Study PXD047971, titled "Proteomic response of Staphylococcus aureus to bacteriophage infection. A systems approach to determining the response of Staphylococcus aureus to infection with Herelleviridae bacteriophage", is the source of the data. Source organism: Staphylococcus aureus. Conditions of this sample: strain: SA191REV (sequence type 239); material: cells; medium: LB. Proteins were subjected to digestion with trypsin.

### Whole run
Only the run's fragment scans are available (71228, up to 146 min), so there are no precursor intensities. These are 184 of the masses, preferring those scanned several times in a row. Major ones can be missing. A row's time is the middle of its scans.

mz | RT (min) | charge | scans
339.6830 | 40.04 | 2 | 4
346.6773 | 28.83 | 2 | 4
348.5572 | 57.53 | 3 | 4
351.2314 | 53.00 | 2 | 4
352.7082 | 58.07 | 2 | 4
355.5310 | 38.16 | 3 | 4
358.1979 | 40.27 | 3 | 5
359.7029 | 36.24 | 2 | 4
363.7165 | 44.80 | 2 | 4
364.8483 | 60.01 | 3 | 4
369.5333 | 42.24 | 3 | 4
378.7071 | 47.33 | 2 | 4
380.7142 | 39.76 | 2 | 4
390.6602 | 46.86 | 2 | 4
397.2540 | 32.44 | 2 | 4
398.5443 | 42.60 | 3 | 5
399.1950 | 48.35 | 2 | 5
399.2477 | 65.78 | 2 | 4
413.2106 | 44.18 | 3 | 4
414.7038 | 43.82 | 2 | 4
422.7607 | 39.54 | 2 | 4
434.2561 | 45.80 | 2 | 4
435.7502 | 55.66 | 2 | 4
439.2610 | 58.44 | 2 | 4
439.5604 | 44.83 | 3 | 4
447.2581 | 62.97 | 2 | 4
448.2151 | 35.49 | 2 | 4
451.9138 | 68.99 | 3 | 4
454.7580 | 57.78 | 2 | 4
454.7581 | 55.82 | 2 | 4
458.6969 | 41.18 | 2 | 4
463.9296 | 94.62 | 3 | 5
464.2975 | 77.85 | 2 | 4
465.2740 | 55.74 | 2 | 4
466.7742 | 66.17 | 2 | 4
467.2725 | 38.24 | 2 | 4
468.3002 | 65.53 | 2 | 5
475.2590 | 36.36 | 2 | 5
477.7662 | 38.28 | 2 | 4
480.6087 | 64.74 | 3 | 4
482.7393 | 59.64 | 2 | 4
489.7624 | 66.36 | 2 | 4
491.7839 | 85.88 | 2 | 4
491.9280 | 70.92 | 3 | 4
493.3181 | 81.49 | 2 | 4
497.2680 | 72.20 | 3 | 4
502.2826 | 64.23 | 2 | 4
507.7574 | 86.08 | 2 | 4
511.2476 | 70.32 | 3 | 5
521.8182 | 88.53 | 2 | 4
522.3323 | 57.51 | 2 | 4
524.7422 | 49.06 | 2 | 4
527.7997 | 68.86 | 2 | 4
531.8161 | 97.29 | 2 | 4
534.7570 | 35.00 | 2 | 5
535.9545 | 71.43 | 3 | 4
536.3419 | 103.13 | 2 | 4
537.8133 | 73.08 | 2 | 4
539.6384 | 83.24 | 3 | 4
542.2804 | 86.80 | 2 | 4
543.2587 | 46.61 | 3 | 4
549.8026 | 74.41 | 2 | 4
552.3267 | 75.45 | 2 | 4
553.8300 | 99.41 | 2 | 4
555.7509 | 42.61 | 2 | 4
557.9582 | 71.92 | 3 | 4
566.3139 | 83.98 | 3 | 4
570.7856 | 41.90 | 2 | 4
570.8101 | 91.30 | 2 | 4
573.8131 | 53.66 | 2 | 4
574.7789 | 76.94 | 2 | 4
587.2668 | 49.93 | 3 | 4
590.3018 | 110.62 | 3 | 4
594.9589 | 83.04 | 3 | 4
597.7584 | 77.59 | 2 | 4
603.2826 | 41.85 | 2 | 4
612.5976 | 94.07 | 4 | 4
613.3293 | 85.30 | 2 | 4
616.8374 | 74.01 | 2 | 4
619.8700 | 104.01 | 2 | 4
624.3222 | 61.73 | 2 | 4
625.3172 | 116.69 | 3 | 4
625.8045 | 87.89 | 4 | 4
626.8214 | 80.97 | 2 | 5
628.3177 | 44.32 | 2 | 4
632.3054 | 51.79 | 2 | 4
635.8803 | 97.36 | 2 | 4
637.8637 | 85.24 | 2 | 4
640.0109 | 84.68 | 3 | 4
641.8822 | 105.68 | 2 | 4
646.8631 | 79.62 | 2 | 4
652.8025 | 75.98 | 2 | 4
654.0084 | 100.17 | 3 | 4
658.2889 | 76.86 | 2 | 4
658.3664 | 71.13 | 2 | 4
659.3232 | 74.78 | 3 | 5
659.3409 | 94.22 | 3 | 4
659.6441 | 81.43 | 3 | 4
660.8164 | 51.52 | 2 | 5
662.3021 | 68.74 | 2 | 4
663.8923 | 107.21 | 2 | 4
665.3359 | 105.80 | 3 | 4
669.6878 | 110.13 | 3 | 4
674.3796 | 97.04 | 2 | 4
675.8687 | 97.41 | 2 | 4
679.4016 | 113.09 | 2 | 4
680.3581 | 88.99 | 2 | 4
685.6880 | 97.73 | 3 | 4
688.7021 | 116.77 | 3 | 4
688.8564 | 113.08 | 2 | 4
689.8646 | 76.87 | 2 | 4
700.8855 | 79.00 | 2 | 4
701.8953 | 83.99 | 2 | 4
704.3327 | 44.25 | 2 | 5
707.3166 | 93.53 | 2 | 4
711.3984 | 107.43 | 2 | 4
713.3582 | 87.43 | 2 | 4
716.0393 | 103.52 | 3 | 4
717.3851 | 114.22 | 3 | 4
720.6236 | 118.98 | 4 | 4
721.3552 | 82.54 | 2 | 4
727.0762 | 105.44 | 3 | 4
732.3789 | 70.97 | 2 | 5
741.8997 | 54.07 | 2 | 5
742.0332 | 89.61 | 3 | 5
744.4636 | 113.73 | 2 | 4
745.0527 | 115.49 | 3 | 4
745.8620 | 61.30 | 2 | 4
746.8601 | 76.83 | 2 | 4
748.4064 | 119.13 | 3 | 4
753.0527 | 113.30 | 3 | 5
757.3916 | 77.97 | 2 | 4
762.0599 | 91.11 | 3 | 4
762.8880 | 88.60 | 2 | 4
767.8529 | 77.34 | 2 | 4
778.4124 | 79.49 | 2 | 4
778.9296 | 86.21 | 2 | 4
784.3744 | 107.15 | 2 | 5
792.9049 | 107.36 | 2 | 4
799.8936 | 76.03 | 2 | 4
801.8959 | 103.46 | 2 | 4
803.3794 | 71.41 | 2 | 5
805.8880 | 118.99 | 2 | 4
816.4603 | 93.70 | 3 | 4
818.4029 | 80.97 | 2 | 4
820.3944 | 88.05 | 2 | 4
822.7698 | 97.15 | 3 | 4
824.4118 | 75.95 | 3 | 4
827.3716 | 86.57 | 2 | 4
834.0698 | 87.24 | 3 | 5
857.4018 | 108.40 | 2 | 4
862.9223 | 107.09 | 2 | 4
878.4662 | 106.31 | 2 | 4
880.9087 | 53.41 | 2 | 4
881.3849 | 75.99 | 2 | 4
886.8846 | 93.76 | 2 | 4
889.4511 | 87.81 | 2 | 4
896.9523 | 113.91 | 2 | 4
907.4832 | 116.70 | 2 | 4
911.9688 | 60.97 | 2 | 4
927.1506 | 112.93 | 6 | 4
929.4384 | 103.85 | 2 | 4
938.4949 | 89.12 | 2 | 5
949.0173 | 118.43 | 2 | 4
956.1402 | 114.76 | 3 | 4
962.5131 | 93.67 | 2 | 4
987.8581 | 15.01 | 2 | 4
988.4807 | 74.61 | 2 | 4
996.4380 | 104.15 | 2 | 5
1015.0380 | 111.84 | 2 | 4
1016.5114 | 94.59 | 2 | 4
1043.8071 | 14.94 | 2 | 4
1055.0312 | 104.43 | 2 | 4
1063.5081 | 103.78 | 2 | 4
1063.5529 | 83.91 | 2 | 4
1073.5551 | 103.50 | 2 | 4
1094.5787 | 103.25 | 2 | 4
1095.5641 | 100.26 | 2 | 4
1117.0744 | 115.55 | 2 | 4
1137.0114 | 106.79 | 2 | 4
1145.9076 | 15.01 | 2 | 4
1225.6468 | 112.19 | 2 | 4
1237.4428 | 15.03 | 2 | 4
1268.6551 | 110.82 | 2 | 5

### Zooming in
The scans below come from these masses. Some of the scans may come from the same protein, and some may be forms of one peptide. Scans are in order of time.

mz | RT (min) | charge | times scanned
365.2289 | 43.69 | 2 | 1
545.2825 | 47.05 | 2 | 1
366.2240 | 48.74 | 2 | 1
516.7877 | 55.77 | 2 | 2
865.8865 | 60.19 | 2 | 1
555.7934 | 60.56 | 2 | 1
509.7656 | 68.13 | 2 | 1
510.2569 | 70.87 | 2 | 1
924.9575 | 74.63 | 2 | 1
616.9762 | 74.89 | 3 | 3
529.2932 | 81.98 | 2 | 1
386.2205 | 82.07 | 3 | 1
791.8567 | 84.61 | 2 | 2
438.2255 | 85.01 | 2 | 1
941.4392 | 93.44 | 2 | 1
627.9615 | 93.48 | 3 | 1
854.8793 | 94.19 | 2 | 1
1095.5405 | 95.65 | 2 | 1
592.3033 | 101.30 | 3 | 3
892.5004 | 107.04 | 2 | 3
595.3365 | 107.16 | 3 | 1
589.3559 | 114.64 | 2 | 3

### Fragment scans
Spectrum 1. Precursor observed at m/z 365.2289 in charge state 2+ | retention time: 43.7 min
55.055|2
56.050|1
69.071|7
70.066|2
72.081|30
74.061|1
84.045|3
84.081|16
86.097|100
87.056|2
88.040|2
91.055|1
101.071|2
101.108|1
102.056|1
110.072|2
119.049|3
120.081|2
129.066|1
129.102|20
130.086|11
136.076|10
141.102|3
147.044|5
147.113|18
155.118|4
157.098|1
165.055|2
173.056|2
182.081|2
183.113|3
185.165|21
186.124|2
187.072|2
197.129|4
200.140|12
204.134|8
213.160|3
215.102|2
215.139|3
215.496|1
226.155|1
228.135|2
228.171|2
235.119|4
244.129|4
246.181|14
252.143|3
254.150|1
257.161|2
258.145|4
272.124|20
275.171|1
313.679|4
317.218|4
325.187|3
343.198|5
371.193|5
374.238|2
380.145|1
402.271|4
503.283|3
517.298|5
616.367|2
Top hit: IVDGVVK
Confidence in the match: strong, 95%
Source protein: Elongation factor 4 (lepA, P65271)
Marked peaks:
- imm(V), 72.081
- imm(K-NH3), 84.081
- imm(L/I), 86.097
- imm(D), 88.040
- imm(K), 101.108
- y1-H2O, 129.102
- y1-NH3, 130.086
- y1, 147.113
- internal GV, 157.098
- internal DG, 173.056
- a2, 185.165
- b2, 213.160
- internal VD, 215.102
- y2-H2O, 228.171
- y2, 246.181
- internal VDG, 272.124
- internal VDGV, 371.193
- y4, 402.271
- y5, 517.298
- y6, 616.367

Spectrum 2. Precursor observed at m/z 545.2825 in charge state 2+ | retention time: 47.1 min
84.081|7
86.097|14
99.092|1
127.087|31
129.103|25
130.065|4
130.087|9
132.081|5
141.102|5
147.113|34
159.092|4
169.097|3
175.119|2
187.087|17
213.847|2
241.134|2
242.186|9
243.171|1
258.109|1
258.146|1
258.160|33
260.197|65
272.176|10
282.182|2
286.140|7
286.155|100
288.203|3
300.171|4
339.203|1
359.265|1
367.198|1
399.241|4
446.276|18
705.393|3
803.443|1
Top hit: PASEPLQGYK
Confidence in the match: weak, 55%
Source protein: Elongation factor 4 (lepA, P65271), if the peptide is right
Marked peaks:
- imm(K-NH3), 84.081
- imm(L/I), 86.097
- y1-H2O, 129.103
- y1-NH3, 130.087
- a2, 141.102
- y1, 147.113
- b2, 169.097
- y3, 367.198
- y6, 705.393

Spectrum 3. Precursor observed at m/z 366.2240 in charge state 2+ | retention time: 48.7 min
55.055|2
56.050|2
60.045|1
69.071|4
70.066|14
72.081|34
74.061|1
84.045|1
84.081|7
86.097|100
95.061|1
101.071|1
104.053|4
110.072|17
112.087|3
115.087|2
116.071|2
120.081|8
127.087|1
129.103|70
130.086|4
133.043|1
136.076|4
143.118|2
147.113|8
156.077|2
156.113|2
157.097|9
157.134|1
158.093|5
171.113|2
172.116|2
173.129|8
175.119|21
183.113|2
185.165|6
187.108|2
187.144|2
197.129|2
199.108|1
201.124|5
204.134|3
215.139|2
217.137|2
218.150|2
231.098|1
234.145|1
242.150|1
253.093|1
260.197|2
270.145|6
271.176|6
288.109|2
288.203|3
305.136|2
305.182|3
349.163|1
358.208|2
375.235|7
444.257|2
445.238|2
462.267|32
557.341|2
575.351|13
Top hit: GVISSIR
Confidence in the match: strong, 85%
Source protein: Elongation factor 4 (lepA, P65271)
Marked peaks:
- imm(S), 60.045
- imm(V), 72.081
- imm(L/I), 86.097
- imm(R-NH3), 112.087
- a2, 129.103
- b2, 157.097
- y1-NH3, 158.093
- internal IS-CO, 173.129
- y1, 175.119
- internal IS-H2O, 183.113
- internal IS, 201.124
- y2-NH3, 271.176
- y2, 288.203
- y3-NH3, 358.208
- y3, 375.235
- y4-H2O, 444.257
- y4-NH3, 445.238
- y4, 462.267
- y5-H2O, 557.341
- y5, 575.351

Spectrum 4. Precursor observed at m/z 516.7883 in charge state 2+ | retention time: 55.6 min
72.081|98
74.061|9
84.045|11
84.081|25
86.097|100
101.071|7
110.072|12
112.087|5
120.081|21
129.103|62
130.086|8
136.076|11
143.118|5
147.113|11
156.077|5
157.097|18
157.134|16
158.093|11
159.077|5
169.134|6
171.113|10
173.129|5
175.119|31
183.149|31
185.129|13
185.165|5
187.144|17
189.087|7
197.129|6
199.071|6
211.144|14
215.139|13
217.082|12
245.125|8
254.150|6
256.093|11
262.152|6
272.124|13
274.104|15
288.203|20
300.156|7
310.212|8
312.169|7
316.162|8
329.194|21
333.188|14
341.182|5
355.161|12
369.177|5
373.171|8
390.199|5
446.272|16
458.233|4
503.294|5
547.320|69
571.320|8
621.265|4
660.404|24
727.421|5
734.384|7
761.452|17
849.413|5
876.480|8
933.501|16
Top hit: VGDTITLASR
Confidence in the match: very strong, 99%
Source protein: Elongation factor 4 (lepA, P65271)
Marked peaks:
- imm(V), 72.081
- imm(T), 74.061
- imm(L/I), 86.097
- imm(R-NH3), 112.087
- a2, 129.103
- b2, 157.097
- internal LA-CO, 157.134
- y1-NH3, 158.093
- internal AS, 159.077
- y1, 175.119
- internal LA, 185.129
- internal TI-CO, 187.144
- internal DT-CO, 189.087
- internal TI-H2O, 197.129
- internal DT-H2O, 199.071
- internal TI, 215.139
- internal DT, 217.082
- y2-NH3, 245.125
- internal GDT-H2O, 256.093
- y2, 262.152
- b3, 272.124
- internal GDT, 274.104
- y3-NH3, 316.162
- y3, 333.188
- b4-H2O, 355.161
- b4, 373.171
- y4, 446.272
- y5, 547.320
- y6, 660.404
- y7, 761.452
- y8, 876.480
- y9, 933.501

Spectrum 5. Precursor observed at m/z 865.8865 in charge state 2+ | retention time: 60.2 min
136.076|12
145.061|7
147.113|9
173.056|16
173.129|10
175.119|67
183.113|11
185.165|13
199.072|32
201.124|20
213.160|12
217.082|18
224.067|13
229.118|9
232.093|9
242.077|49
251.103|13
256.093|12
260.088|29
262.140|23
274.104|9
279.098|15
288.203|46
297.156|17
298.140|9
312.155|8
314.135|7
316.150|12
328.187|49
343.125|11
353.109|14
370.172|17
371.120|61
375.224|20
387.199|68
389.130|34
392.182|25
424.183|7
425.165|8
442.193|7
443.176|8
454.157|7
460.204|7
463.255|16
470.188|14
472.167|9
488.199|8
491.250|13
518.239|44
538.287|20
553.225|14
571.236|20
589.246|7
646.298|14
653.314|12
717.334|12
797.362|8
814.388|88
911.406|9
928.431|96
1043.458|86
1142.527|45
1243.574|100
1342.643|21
Top hit: DGSEVTVDNPAQMPDR
Confidence in the match: very strong, 99%
Source protein: Elongation factor 4 (lepA, P65271)
Marked peaks:
- a2, 145.061
- b2, 173.056
- internal VT-CO, 173.129
- y1, 175.119
- internal VT-H2O, 183.113
- internal SE-H2O, 199.072
- internal VT, 201.124
- internal SE, 217.082
- internal EV, 229.118
- a3, 232.093
- b3-H2O, 242.077
- internal GSE-H2O, 256.093
- b3, 260.088
- internal GSE, 274.104
- internal PAQ, 297.156
- internal SEV-H2O, 298.140
- internal SEV, 316.150
- y3-NH3, 370.172
- b4-H2O, 371.120
- y3, 387.199
- b4, 389.130
- a5, 460.204
- b5-H2O, 470.188
- b5, 488.199
- y4, 518.239
- b6-H2O, 571.236
- b6, 589.246
- y5, 646.298
- y6, 717.334
- y7-NH3, 797.362
- y7, 814.388
- y8-NH3, 911.406
- y8, 928.431
- y9, 1043.458
- y10, 1142.527
- y11, 1243.574
- y12, 1342.643

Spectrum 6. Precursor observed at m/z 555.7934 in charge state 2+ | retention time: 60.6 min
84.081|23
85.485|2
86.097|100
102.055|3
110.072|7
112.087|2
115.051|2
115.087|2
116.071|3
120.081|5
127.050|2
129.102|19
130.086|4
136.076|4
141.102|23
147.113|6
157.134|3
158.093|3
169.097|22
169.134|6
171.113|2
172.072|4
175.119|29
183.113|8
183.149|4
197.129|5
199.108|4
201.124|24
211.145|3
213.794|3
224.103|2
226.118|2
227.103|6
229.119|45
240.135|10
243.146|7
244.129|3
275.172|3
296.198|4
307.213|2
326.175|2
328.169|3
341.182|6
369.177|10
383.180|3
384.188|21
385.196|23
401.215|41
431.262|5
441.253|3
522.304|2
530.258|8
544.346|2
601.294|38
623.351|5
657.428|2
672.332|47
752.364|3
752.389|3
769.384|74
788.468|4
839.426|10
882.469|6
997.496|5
Top hit: IDLPAAEPER
Confidence in the match: very strong, 99%
Source protein: Elongation factor 4 (lepA, P65271)
Marked peaks:
- imm(L/I), 86.097
- imm(E), 102.055
- imm(R-NH3), 112.087
- internal PA-CO, 141.102
- y1-NH3, 158.093
- internal PA, 169.097
- y1, 175.119
- internal LP-CO, 183.149
- internal EP-CO, 199.108
- a2, 201.124
- internal LP, 211.145
- internal EP, 227.103
- b2, 229.119
- internal PAA, 240.135
- internal PAAE, 369.177
- y3-NH3, 384.188
- y7²⁺, 385.196
- y3, 401.215
- y4, 530.258
- y5, 601.294
- y6, 672.332
- y7-NH3, 752.364
- y7, 769.384
- y8, 882.469
- y9, 997.496
Probably mixed in: GGGVSETFTVR/2 at m/z 555.28, with b2 115.051, b3 172.072, y4 522.304, y5 623.351, y6 752.389, y7 839.426

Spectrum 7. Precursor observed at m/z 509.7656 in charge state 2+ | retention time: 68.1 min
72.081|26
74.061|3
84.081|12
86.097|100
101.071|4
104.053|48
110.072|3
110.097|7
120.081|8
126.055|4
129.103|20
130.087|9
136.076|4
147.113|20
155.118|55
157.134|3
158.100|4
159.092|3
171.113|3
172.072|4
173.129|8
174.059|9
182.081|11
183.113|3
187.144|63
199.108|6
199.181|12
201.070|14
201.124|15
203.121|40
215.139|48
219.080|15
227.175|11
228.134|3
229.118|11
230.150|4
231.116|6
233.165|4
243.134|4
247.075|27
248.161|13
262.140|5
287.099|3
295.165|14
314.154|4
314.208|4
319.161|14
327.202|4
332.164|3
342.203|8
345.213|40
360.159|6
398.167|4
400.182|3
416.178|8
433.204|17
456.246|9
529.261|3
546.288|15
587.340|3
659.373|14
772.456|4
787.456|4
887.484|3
Top hit: MDILLNGDK
Confidence in the match: very strong, 99%
Source protein: Elongation factor 4 (lepA, P65271)
Marked peaks:
- imm(K-NH3), 84.081
- imm(L/I), 86.097
- imm(M), 104.053
- y1-H2O, 129.103
- y1-NH3, 130.087
- y1, 147.113
- a2, 219.080
- b2, 247.075
- y2, 262.140
- internal NGD, 287.099
- y3, 319.161
- a3, 332.164
- internal DIL, 342.203
- b3, 360.159
- internal LNGD, 400.182
- y4-NH3, 416.178
- y4, 433.204
- y5-NH3, 529.261
- y5, 546.288
- y6, 659.373
- y7, 772.456
- y8, 887.484

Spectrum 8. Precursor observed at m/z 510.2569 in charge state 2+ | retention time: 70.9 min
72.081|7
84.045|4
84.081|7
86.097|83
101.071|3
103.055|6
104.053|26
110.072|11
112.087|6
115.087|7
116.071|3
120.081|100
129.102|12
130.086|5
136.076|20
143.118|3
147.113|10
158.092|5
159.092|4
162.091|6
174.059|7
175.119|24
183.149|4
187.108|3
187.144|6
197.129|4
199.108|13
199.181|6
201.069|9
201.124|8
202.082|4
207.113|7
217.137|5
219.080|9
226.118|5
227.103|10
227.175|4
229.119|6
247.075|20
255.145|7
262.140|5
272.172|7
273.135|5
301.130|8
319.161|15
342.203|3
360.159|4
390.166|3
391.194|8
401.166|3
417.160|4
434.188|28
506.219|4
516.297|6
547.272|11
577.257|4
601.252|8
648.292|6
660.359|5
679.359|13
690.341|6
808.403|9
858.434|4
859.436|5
Against scan 7, the neutral mass is about 0.98 Da heavier. Recurring here: scan 7's b2, b3, y1, y2 and y3. Shifted by that mass: scan 7's y4 to 434.188, y5 to 547.272, y6 to 660.359.
Top hit: MDILLN(deam)GDK
Confidence in the match: very strong, 99%
Source protein: Elongation factor 4 (lepA, P65271)
Marked peaks:
- imm(K-NH3), 84.081
- imm(L/I), 86.097
- imm(M), 104.053
- y1-H2O, 129.102
- y1-NH3, 130.086
- y1, 147.113
- a2, 219.080
- b2, 247.075
- y2, 262.140
- y3, 319.161
- internal DIL, 342.203
- b3, 360.159
- internal LN(deam)GD, 401.166
- y4-NH3, 417.160
- y4, 434.188
- y5, 547.272
- y6, 660.359

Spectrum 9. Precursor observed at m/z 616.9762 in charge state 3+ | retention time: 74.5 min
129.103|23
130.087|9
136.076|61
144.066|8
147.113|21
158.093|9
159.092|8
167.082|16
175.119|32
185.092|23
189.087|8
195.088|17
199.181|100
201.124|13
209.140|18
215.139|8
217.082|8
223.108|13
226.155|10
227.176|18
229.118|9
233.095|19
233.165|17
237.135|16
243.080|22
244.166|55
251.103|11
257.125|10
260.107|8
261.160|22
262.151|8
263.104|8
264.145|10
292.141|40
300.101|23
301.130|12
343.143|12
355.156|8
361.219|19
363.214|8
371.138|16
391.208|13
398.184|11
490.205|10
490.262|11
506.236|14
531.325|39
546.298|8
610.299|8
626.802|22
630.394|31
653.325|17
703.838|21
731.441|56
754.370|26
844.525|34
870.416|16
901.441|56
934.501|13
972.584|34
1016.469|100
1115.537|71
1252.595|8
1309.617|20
Top hit: LIDTPGHVDFTYEVSR
Confidence in the match: very strong, 99%
Source protein: Elongation factor 4 (lepA, P65271)
Marked peaks:
- imm(Y), 136.076
- y1-NH3, 158.093
- y1, 175.119
- internal DT-CO, 189.087
- internal GH, 195.088
- a2, 199.181
- internal ID-CO, 201.124
- internal HV-CO, 209.140
- internal DT, 217.082
- b2, 227.176
- internal ID, 229.118
- internal HV, 237.135
- y2, 262.151
- internal DF, 263.104
- internal PGH, 292.141
- y3, 361.219
- internal PGHV, 391.208
- y4, 490.262
- internal PGHVD, 506.236
- y10²⁺, 626.802
- y5, 653.325
- y12²⁺, 703.838
- y6, 754.370
- y7, 901.441
- y8, 1016.469
- y9, 1115.537
- y10, 1252.595
- y11, 1309.617

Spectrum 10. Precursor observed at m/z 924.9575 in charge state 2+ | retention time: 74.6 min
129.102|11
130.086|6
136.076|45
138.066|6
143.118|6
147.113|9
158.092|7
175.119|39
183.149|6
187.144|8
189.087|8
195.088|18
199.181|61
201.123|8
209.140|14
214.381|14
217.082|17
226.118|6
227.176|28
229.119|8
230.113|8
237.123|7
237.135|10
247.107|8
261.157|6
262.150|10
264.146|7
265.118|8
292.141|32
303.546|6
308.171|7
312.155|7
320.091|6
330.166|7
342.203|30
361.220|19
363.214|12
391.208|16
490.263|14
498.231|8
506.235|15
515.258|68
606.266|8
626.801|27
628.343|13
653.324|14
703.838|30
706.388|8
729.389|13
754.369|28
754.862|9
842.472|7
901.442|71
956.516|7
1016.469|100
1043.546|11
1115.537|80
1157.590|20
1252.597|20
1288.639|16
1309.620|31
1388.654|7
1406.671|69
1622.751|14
The same neutral mass as scan 9, in a different charge state and at about the same time. The peaks in common include that scan's y6, y7, y8, y9, y10, y10²⁺, y11 and y12²⁺.
Top hit: LIDTPGHVDFTYEVSR
Confidence in the match: very strong, 99%
Source protein: Elongation factor 4 (lepA, P65271)
Marked peaks:
- imm(Y), 136.076
- y1-NH3, 158.092
- y1, 175.119
- internal DT-CO, 189.087
- internal GH, 195.088
- a2, 199.181
- internal ID-CO, 201.123
- internal HV-CO, 209.140
- internal DT, 217.082
- b2, 227.176
- internal ID, 229.119
- internal TY-CO, 237.123
- internal HV, 237.135
- internal TY-H2O, 247.107
- y2, 262.150
- internal TY, 265.118
- internal PGH, 292.141
- internal IDT-H2O, 312.155
- internal IDT, 330.166
- b3, 342.203
- y3, 361.220
- internal PGHV, 391.208
- y4, 490.263
- internal PGHVD, 506.235
- y10²⁺, 626.801
- y5, 653.324
- y12²⁺, 703.838
- y6, 754.369
- y7, 901.442
- y8, 1016.469
- y9, 1115.537
- y10, 1252.597
- y11, 1309.620
- y12-H2O, 1388.654
- y12, 1406.671
- y14, 1622.751

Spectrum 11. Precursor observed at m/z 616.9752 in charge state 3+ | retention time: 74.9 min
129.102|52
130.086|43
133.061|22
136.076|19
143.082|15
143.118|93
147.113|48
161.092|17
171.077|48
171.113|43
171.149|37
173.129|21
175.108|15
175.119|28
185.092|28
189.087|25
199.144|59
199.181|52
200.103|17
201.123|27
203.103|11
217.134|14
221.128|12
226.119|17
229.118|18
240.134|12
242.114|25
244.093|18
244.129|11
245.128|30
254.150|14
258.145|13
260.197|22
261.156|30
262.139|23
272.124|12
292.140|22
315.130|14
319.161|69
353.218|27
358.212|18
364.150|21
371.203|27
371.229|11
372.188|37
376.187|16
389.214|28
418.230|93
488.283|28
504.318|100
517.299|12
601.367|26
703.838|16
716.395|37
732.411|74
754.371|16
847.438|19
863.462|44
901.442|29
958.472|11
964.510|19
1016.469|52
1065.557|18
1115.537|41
The same precursor as scan 9 and at about the same time. Shared peaks include scan 9's y1, y6, y7, y8, y9 and y12²⁺.
Top hit: LIDTPGHVDFTYEVSR
Confidence in the match: strong, 90%
Source protein: Elongation factor 4 (lepA, P65271)
Marked peaks:
- imm(Y), 136.076
- y1, 175.119
- a2, 199.181
- y12²⁺, 703.838
- y6, 754.371
- y7, 901.442
- y8, 1016.469
- y9, 1115.537

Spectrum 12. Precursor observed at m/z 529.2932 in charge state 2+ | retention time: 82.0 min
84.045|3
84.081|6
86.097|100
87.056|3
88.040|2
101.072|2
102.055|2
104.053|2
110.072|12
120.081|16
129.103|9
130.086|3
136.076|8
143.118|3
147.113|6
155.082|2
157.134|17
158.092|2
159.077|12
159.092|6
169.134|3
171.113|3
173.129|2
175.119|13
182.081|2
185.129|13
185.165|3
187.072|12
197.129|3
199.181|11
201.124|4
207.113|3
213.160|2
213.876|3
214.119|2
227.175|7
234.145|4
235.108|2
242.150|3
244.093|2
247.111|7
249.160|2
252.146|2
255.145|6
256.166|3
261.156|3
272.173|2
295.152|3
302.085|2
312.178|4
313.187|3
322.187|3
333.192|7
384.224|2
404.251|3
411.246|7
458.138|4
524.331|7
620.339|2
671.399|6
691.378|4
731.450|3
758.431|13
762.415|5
Top hit: DALSFIVHR
Confidence in the match: very strong, 99%
Source protein: Elongation factor 4 (lepA, P65271)
Marked peaks:
- imm(L/I), 86.097
- a1, 88.040
- imm(H), 110.072
- imm(F), 120.081
- internal AL-CO, 157.134
- y1-NH3, 158.092
- a2, 159.077
- internal LS-CO, 173.129
- y1, 175.119
- internal AL, 185.129
- internal IV-CO, 185.165
- b2, 187.072
- internal LS, 201.124
- internal SF-CO, 207.113
- internal IV, 213.160
- internal SF, 235.108
- y2-NH3, 295.152
- y2, 312.178
- y3, 411.246
- y4, 524.331
- y5, 671.399
- y6, 758.431

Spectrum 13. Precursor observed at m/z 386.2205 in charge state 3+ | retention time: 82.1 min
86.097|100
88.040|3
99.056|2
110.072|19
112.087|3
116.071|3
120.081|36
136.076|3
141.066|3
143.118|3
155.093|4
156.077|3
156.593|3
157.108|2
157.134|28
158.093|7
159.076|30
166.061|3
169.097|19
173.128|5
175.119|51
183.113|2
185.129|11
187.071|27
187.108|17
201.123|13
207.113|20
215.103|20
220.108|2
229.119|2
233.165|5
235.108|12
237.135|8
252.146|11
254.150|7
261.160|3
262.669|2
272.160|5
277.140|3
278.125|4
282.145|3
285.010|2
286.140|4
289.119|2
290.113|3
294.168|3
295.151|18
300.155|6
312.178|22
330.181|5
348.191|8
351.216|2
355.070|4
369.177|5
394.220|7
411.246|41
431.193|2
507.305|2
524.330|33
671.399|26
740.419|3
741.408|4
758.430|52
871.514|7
Compared with scan 12, this peptide measures about 99.07 Da heavier. Shared peaks include that scan's y1, y2, y3, y4, y5 and y6. Moved by the same mass: scan 12's b2 to 286.140 (b3 here).
Top hit: VDALSFIVHR
Confidence in the match: very strong, 99%
Source protein: Elongation factor 4 (lepA, P65271)
Marked peaks:
- imm(L/I), 86.097
- imm(D), 88.040
- imm(H), 110.072
- imm(R-NH3), 112.087
- imm(F), 120.081
- y2²⁺, 156.593
- y1-H2O, 157.108
- internal AL-CO, 157.134
- y1-NH3, 158.093
- internal DA-CO, 159.076
- internal LS-CO, 173.128
- y1, 175.119
- internal LS-H2O, 183.113
- internal AL, 185.129
- internal DA, 187.071
- a2, 187.108
- internal LS, 201.123
- internal SF-CO, 207.113
- b2, 215.103
- internal FI-CO, 233.165
- internal SF, 235.108
- internal VH, 237.135
- internal ALS-H2O, 254.150
- internal FI, 261.160
- y4²⁺, 262.669
- internal ALS, 272.160
- b3, 286.140
- y2-H2O, 294.168
- y2-NH3, 295.151
- internal DAL, 300.155
- y2, 312.178
- internal LSF-H2O, 330.181
- internal LSF, 348.191
- y3-NH3, 394.220
- y3, 411.246
- y4-NH3, 507.305
- y4, 524.330
- y5, 671.399
- y6-H2O, 740.419
- y6-NH3, 741.408
- y6, 758.430
- y7, 871.514

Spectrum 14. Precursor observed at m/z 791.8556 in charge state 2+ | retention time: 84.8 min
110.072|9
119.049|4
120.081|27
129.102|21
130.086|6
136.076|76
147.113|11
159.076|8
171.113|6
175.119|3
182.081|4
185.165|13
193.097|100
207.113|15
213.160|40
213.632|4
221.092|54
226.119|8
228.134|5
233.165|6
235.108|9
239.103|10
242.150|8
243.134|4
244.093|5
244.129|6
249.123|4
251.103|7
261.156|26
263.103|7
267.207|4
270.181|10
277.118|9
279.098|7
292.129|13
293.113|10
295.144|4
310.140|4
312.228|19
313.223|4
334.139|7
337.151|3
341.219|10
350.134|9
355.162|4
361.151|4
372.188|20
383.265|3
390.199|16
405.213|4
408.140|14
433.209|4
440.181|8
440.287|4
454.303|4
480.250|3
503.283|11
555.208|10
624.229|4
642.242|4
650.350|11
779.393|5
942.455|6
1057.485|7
Top hit: GYASFDYEFIENK
Confidence in the match: very strong, 99%
Source protein: Elongation factor 4 (lepA, P65271)
Marked peaks:
- imm(F), 120.081
- y1-H2O, 129.102
- y1-NH3, 130.086
- imm(Y), 136.076
- y1, 147.113
- internal AS, 159.076
- a2, 193.097
- internal YA-CO, 207.113
- b2, 221.092
- internal YA, 235.108
- internal IE, 243.134
- internal EN, 244.093
- y2-NH3, 244.129
- internal EF-CO, 249.123
- internal DY-CO, 251.103
- y2, 261.156
- internal FD, 263.103
- internal EF, 277.118
- internal DY, 279.098
- b3, 292.129
- internal YE, 293.113
- internal SFD, 350.134
- b4-H2O, 361.151
- y3-H2O, 372.188
- y3, 390.199
- internal DYE, 408.140
- internal YEF, 440.181
- y4, 503.283
- internal FDYE, 555.208
- y5, 650.350
- y6, 779.393
- y7, 942.455
- y8, 1057.485

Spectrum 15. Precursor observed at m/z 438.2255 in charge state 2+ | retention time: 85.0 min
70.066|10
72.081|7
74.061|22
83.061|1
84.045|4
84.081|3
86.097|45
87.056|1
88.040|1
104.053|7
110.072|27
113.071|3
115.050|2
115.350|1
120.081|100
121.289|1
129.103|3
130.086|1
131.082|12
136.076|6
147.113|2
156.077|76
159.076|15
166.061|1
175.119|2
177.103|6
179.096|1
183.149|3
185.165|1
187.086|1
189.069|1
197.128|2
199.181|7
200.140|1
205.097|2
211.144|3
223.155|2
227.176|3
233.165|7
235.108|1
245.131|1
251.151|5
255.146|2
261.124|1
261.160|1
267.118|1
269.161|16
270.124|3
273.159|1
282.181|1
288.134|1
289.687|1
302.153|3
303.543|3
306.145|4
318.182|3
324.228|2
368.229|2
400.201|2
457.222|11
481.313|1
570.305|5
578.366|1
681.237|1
Top hit: TGFLGMLH
Confidence in the match: very strong, 99%
Source protein: Elongation factor 4 (lepA, P65271)
Marked peaks:
- a1, 74.061
- imm(L/I), 86.097
- imm(M), 104.053
- imm(H), 110.072
- imm(F), 120.081
- a2, 131.082
- y1, 156.077
- b2, 159.076
- internal GF-CO, 177.103
- internal GM, 189.069
- internal GF, 205.097
- internal FL-CO, 233.165
- internal ML, 245.131
- y2-H2O, 251.151
- internal FL, 261.160
- y2, 269.161
- b3-H2O, 288.134
- internal LGM, 302.153
- b3, 306.145
- internal GFL, 318.182
- y3, 400.201
- y4, 457.222
- y5, 570.305

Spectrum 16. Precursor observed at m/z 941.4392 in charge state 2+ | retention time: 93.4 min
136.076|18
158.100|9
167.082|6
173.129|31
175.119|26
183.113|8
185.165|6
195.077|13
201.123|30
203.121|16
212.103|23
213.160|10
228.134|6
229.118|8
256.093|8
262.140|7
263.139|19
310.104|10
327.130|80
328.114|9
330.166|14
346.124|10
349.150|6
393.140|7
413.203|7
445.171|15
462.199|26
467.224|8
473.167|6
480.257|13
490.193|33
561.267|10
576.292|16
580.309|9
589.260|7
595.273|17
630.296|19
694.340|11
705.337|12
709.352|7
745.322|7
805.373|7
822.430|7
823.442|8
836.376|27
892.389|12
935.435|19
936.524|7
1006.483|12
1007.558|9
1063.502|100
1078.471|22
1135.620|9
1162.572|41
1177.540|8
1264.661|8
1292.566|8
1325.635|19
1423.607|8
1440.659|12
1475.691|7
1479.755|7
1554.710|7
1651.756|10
Top hit: MVPNDYVGAVMELC(cam)QR
Confidence in the match: very strong, 99%
Source protein: Elongation factor 4 (lepA, P65271)
Marked peaks:
- imm(Y), 136.076
- y1, 175.119
- a2, 203.121
- internal VGA, 228.134
- internal PND, 327.130
- internal NDY, 393.140
- internal PNDY, 490.193
- y4, 576.292
- internal PNDYV, 589.260
- y5, 705.337
- y6, 836.376
- y8, 1006.483
- y9, 1063.502
- y10, 1162.572
- b11, 1177.540
- y11, 1325.635
- y12, 1440.659
- y13, 1554.710
- y14, 1651.756

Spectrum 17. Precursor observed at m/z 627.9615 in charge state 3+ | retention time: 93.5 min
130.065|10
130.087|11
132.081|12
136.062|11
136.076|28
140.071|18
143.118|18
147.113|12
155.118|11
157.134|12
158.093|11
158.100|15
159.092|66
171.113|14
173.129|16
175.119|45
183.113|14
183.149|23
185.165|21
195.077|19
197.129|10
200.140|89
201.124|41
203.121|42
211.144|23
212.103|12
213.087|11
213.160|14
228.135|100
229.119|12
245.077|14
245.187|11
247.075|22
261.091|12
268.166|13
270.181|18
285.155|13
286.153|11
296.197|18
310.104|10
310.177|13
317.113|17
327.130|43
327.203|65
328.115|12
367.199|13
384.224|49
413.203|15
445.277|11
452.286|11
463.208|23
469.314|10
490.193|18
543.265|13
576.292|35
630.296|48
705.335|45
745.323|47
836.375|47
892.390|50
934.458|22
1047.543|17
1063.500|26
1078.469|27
Same neutral mass as scan 16, in a different charge state and at about the same time. Recurring here: that scan's y1, y4, y5, y6 and y9.
Top hit: MVPNDYVGAVMELC(cam)QR
Confidence in the match: strong, 90%
Source protein: Elongation factor 4 (lepA, P65271)
Marked peaks:
- imm(Y), 136.076
- y1-NH3, 158.093
- y1, 175.119
- a2, 203.121
- internal VGA, 228.135
- y2-NH3, 286.153
- internal PND, 327.130
- internal VGAV, 327.203
- y3, 463.208
- internal PNDY, 490.193
- y4, 576.292
- y5, 705.335
- y6, 836.375
- y9, 1063.500

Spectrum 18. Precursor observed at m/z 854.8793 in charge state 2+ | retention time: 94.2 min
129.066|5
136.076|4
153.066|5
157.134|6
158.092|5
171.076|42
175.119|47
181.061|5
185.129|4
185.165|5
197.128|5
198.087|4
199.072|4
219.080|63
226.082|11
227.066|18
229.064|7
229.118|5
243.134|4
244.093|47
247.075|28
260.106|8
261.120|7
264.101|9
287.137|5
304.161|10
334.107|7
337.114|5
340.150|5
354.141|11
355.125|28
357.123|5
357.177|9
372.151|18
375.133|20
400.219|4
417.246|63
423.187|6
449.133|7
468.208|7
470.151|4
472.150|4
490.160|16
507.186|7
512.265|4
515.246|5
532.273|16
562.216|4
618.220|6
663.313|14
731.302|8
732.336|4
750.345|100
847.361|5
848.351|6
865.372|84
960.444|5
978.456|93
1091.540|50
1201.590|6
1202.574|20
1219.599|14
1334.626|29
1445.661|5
Top hit: DMQDQLLDSMDLER
Confidence in the match: very strong, 99%
Source protein: Elongation factor 4 (lepA, P65271)
Marked peaks:
- y1-NH3, 158.092
- y1, 175.119
- a2, 219.080
- b2-H2O, 229.064
- internal LD, 229.118
- internal LE, 243.134
- internal QD, 244.093
- b2, 247.075
- internal MQ, 260.106
- y2-NH3, 287.137
- y2, 304.161
- internal DSM, 334.107
- b3-H2O, 357.123
- internal DQL, 357.177
- internal QDQ, 372.151
- b3, 375.133
- y3-NH3, 400.219
- y3, 417.246
- internal DSMD, 449.133
- b4-H2O, 472.150
- b4, 490.160
- y4-NH3, 515.246
- y4, 532.273
- b5, 618.220
- y5, 663.313
- b6, 731.302
- y6-H2O, 732.336
- y6, 750.345
- y7-H2O, 847.361
- y7-NH3, 848.351
- y7, 865.372
- y8-H2O, 960.444
- y8, 978.456
- y9, 1091.540
- y10-H2O, 1201.590
- y10-NH3, 1202.574
- y10, 1219.599
- y11, 1334.626
- y12-NH3, 1445.661

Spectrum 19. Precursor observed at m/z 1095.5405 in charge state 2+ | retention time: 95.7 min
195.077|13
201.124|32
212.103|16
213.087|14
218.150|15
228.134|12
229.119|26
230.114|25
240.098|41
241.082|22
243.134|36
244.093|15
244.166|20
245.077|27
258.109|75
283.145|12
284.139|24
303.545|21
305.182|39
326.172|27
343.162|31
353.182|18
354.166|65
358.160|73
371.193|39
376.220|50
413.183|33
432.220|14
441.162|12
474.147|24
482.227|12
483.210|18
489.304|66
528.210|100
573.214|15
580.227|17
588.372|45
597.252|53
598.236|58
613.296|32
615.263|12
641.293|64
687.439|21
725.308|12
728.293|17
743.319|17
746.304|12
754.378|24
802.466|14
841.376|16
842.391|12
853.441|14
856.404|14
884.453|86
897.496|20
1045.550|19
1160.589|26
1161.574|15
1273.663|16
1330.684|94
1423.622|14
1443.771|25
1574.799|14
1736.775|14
Top hit: QEIEDMIGLDQDDVVLASAK isolated at M+1
Confidence in the match: very strong, 99%
Source protein: Elongation factor 4 (lepA, P65271)
Marked peaks:
- y2-NH3, 201.124
- y2, 218.150
- internal LD, 229.119
- a2, 230.114
- b2-H2O, 240.098
- b2-NH3, 241.082
- internal EI, 243.134
- internal DQ, 244.093
- internal ED, 245.077
- b2, 258.109
- y3, 305.182
- b3-H2O, 353.182
- b3-NH3, 354.166
- internal IED, 358.160
- b3, 371.193
- y4, 376.220
- internal DQDD, 474.147
- b4-H2O, 482.227
- b4-NH3, 483.210
- y5, 489.304
- y6, 588.372
- b5-H2O, 597.252
- b5-NH3, 598.236
- b5, 615.263
- y7, 687.439
- b6-H2O, 728.293
- b6, 746.304
- y8, 802.466
- b7-H2O, 841.376
- y10, 1045.550
- y11, 1160.589
- y12, 1273.663
- y13, 1330.684
- y14, 1443.771
- y15, 1574.799

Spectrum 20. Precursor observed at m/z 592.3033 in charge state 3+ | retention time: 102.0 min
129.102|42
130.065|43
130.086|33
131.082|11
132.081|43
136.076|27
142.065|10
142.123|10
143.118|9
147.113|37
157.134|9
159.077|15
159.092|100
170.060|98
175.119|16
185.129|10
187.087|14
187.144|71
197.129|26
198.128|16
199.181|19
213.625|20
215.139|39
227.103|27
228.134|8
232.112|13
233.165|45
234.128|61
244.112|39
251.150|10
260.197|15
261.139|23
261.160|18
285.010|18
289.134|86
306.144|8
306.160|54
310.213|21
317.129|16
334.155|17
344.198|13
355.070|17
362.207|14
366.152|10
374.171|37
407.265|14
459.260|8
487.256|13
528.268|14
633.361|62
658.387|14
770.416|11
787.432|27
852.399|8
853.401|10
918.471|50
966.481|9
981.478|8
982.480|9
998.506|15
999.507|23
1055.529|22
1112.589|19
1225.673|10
Compared with scan 15, the neutral mass is about 899.45 Da heavier. Shared peaks include that scan's b2 and b3. Shifted by that mass: that scan's y1 to 1055.529 (y8 here).
Top hit: TGFLGMLHMEIIQER
Confidence in the match: strong, 90%
Source protein: Elongation factor 4 (lepA, P65271)
Marked peaks:
- a2, 131.082
- b2, 159.077
- y1, 175.119
- b3, 306.144
- y8²⁺, 528.268
- y5, 658.387
- y6, 787.432
- y7, 918.471
- y8, 1055.529

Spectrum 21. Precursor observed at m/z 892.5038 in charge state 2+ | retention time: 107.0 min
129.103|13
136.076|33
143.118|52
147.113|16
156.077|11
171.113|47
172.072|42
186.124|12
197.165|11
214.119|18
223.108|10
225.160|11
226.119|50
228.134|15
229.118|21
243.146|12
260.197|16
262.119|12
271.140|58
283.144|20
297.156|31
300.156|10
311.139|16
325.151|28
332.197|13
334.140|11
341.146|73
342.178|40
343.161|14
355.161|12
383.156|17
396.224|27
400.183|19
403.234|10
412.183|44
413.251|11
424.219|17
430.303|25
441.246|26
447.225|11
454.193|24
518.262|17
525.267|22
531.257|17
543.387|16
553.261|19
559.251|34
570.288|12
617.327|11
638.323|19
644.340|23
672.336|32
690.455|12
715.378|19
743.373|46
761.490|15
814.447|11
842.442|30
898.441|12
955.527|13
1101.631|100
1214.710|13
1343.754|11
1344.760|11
Top hit: AVGNVEIPQDAFLAVLK
Confidence in the match: very strong, 99%
Source protein: Elongation factor 4 (lepA, P65271)
Marked peaks:
- y1-H2O, 129.103
- a2, 143.118
- y1, 147.113
- b2, 171.113
- b3, 228.134
- y2, 260.197
- internal VGN, 271.140
- b4-NH3, 325.151
- internal AFL, 332.197
- internal DAF, 334.140
- internal PQD, 341.146
- b4, 342.178
- internal NVE, 343.161
- internal GNVE, 400.183
- internal AFLA, 403.234
- internal PQDA, 412.183
- a5, 413.251
- b5-NH3, 424.219
- y4, 430.303
- b5, 441.246
- internal DAFL, 447.225
- y5, 543.387
- b6-NH3, 553.261
- internal PQDAF, 559.251
- b6, 570.288
- internal PQDAFL, 672.336
- y6, 690.455
- y7, 761.490
- y10, 1101.631
- y11, 1214.710
- y12, 1343.754
- y12 M+1, 1344.760

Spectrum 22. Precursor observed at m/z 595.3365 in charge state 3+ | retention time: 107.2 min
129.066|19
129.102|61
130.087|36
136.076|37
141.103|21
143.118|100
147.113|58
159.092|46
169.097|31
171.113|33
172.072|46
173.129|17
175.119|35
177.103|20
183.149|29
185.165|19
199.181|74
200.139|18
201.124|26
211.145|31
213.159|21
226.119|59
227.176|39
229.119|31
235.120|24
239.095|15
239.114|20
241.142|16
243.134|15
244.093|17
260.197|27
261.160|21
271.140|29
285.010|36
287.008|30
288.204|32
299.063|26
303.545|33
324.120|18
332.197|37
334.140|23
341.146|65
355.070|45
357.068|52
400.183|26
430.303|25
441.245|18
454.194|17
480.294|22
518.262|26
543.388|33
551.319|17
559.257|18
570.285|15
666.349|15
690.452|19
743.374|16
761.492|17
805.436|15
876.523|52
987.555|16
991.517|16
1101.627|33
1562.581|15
Same neutral mass as scan 21, in a different charge state and at about the same time. The peaks in common include that scan's b6, y1, y2, y4, y5, y6, y7 and y10.
Top hit: AVGNVEIPQDAFLAVLK
Confidence in the match: very strong, 99%
Source protein: Elongation factor 4 (lepA, P65271)
Marked peaks:
- y1-H2O, 129.102
- y1-NH3, 130.087
- a2, 143.118
- y1, 147.113
- b2, 171.113
- a3, 200.139
- y2, 260.197
- internal VGN, 271.140
- internal AFL, 332.197
- internal DAF, 334.140
- internal PQD, 341.146
- internal GNVE, 400.183
- y4, 430.303
- b5, 441.245
- y5, 543.388
- y10²⁺, 551.319
- b6, 570.285
- b7-NH3, 666.349
- y6, 690.452
- y7, 761.492
- y8, 876.523
- y9-NH3, 987.555
- y10, 1101.627

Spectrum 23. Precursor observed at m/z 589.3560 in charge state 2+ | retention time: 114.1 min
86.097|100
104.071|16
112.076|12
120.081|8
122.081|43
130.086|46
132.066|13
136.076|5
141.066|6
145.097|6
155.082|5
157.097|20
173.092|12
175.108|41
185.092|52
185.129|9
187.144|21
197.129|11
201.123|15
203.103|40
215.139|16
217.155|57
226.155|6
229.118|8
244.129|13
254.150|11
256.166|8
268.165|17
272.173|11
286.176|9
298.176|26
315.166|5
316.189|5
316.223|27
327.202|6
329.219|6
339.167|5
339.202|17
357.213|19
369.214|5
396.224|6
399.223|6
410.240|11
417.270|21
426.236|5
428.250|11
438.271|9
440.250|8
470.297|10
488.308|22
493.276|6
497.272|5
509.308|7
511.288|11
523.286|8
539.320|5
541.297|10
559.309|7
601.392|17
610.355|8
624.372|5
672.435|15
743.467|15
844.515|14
Top hit: unassigned

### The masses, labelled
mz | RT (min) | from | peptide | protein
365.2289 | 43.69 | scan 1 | IVDGVVK | lepA
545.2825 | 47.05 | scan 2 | PASEPLQGYK (uncertain) | lepA, if the peptide is right
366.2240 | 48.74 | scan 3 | GVISSIR | lepA
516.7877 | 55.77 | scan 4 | VGDTITLASR | lepA
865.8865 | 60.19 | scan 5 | DGSEVTVDNPAQMPDR | lepA
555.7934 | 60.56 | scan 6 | IDLPAAEPER | lepA
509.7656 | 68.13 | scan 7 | MDILLNGDK | lepA
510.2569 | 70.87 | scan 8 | MDILLN(deam)GDK | lepA
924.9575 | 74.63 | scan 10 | LIDTPGHVDFTYEVSR | lepA
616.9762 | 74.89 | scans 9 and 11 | LIDTPGHVDFTYEVSR | lepA
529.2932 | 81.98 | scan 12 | DALSFIVHR | lepA
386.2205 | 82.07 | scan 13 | VDALSFIVHR | lepA
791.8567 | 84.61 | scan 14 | GYASFDYEFIENK | lepA
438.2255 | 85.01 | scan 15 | TGFLGMLH | lepA
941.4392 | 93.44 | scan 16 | MVPNDYVGAVMELC(cam)QR | lepA
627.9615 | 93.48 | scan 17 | MVPNDYVGAVMELC(cam)QR | lepA
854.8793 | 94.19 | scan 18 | DMQDQLLDSMDLER | lepA
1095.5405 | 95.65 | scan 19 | QEIEDMIGLDQDDVVLASAK isolated at M+1 | lepA
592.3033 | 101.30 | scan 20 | TGFLGMLHMEIIQER | lepA
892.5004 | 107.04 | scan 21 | AVGNVEIPQDAFLAVLK | lepA
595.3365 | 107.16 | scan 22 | AVGNVEIPQDAFLAVLK | lepA
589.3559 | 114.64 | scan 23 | unlabelled | -

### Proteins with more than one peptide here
- Scans 1, 3, 4, 5, 6, 7, 8, 9, 10, 11, 12, 13, 14, 15, 16, 17, 18, 19, 20, 21 and 22: 16 peptides of Elongation factor 4 (lepA, P65271). These scans cover residues 44-57, 84-99, 142-151, 154-173, 214-227, 279-288, 349-363, 387-402, 418-433, 474-486, 493-511 and 587-603 of its 607 residues. Scan 2 may belong here too.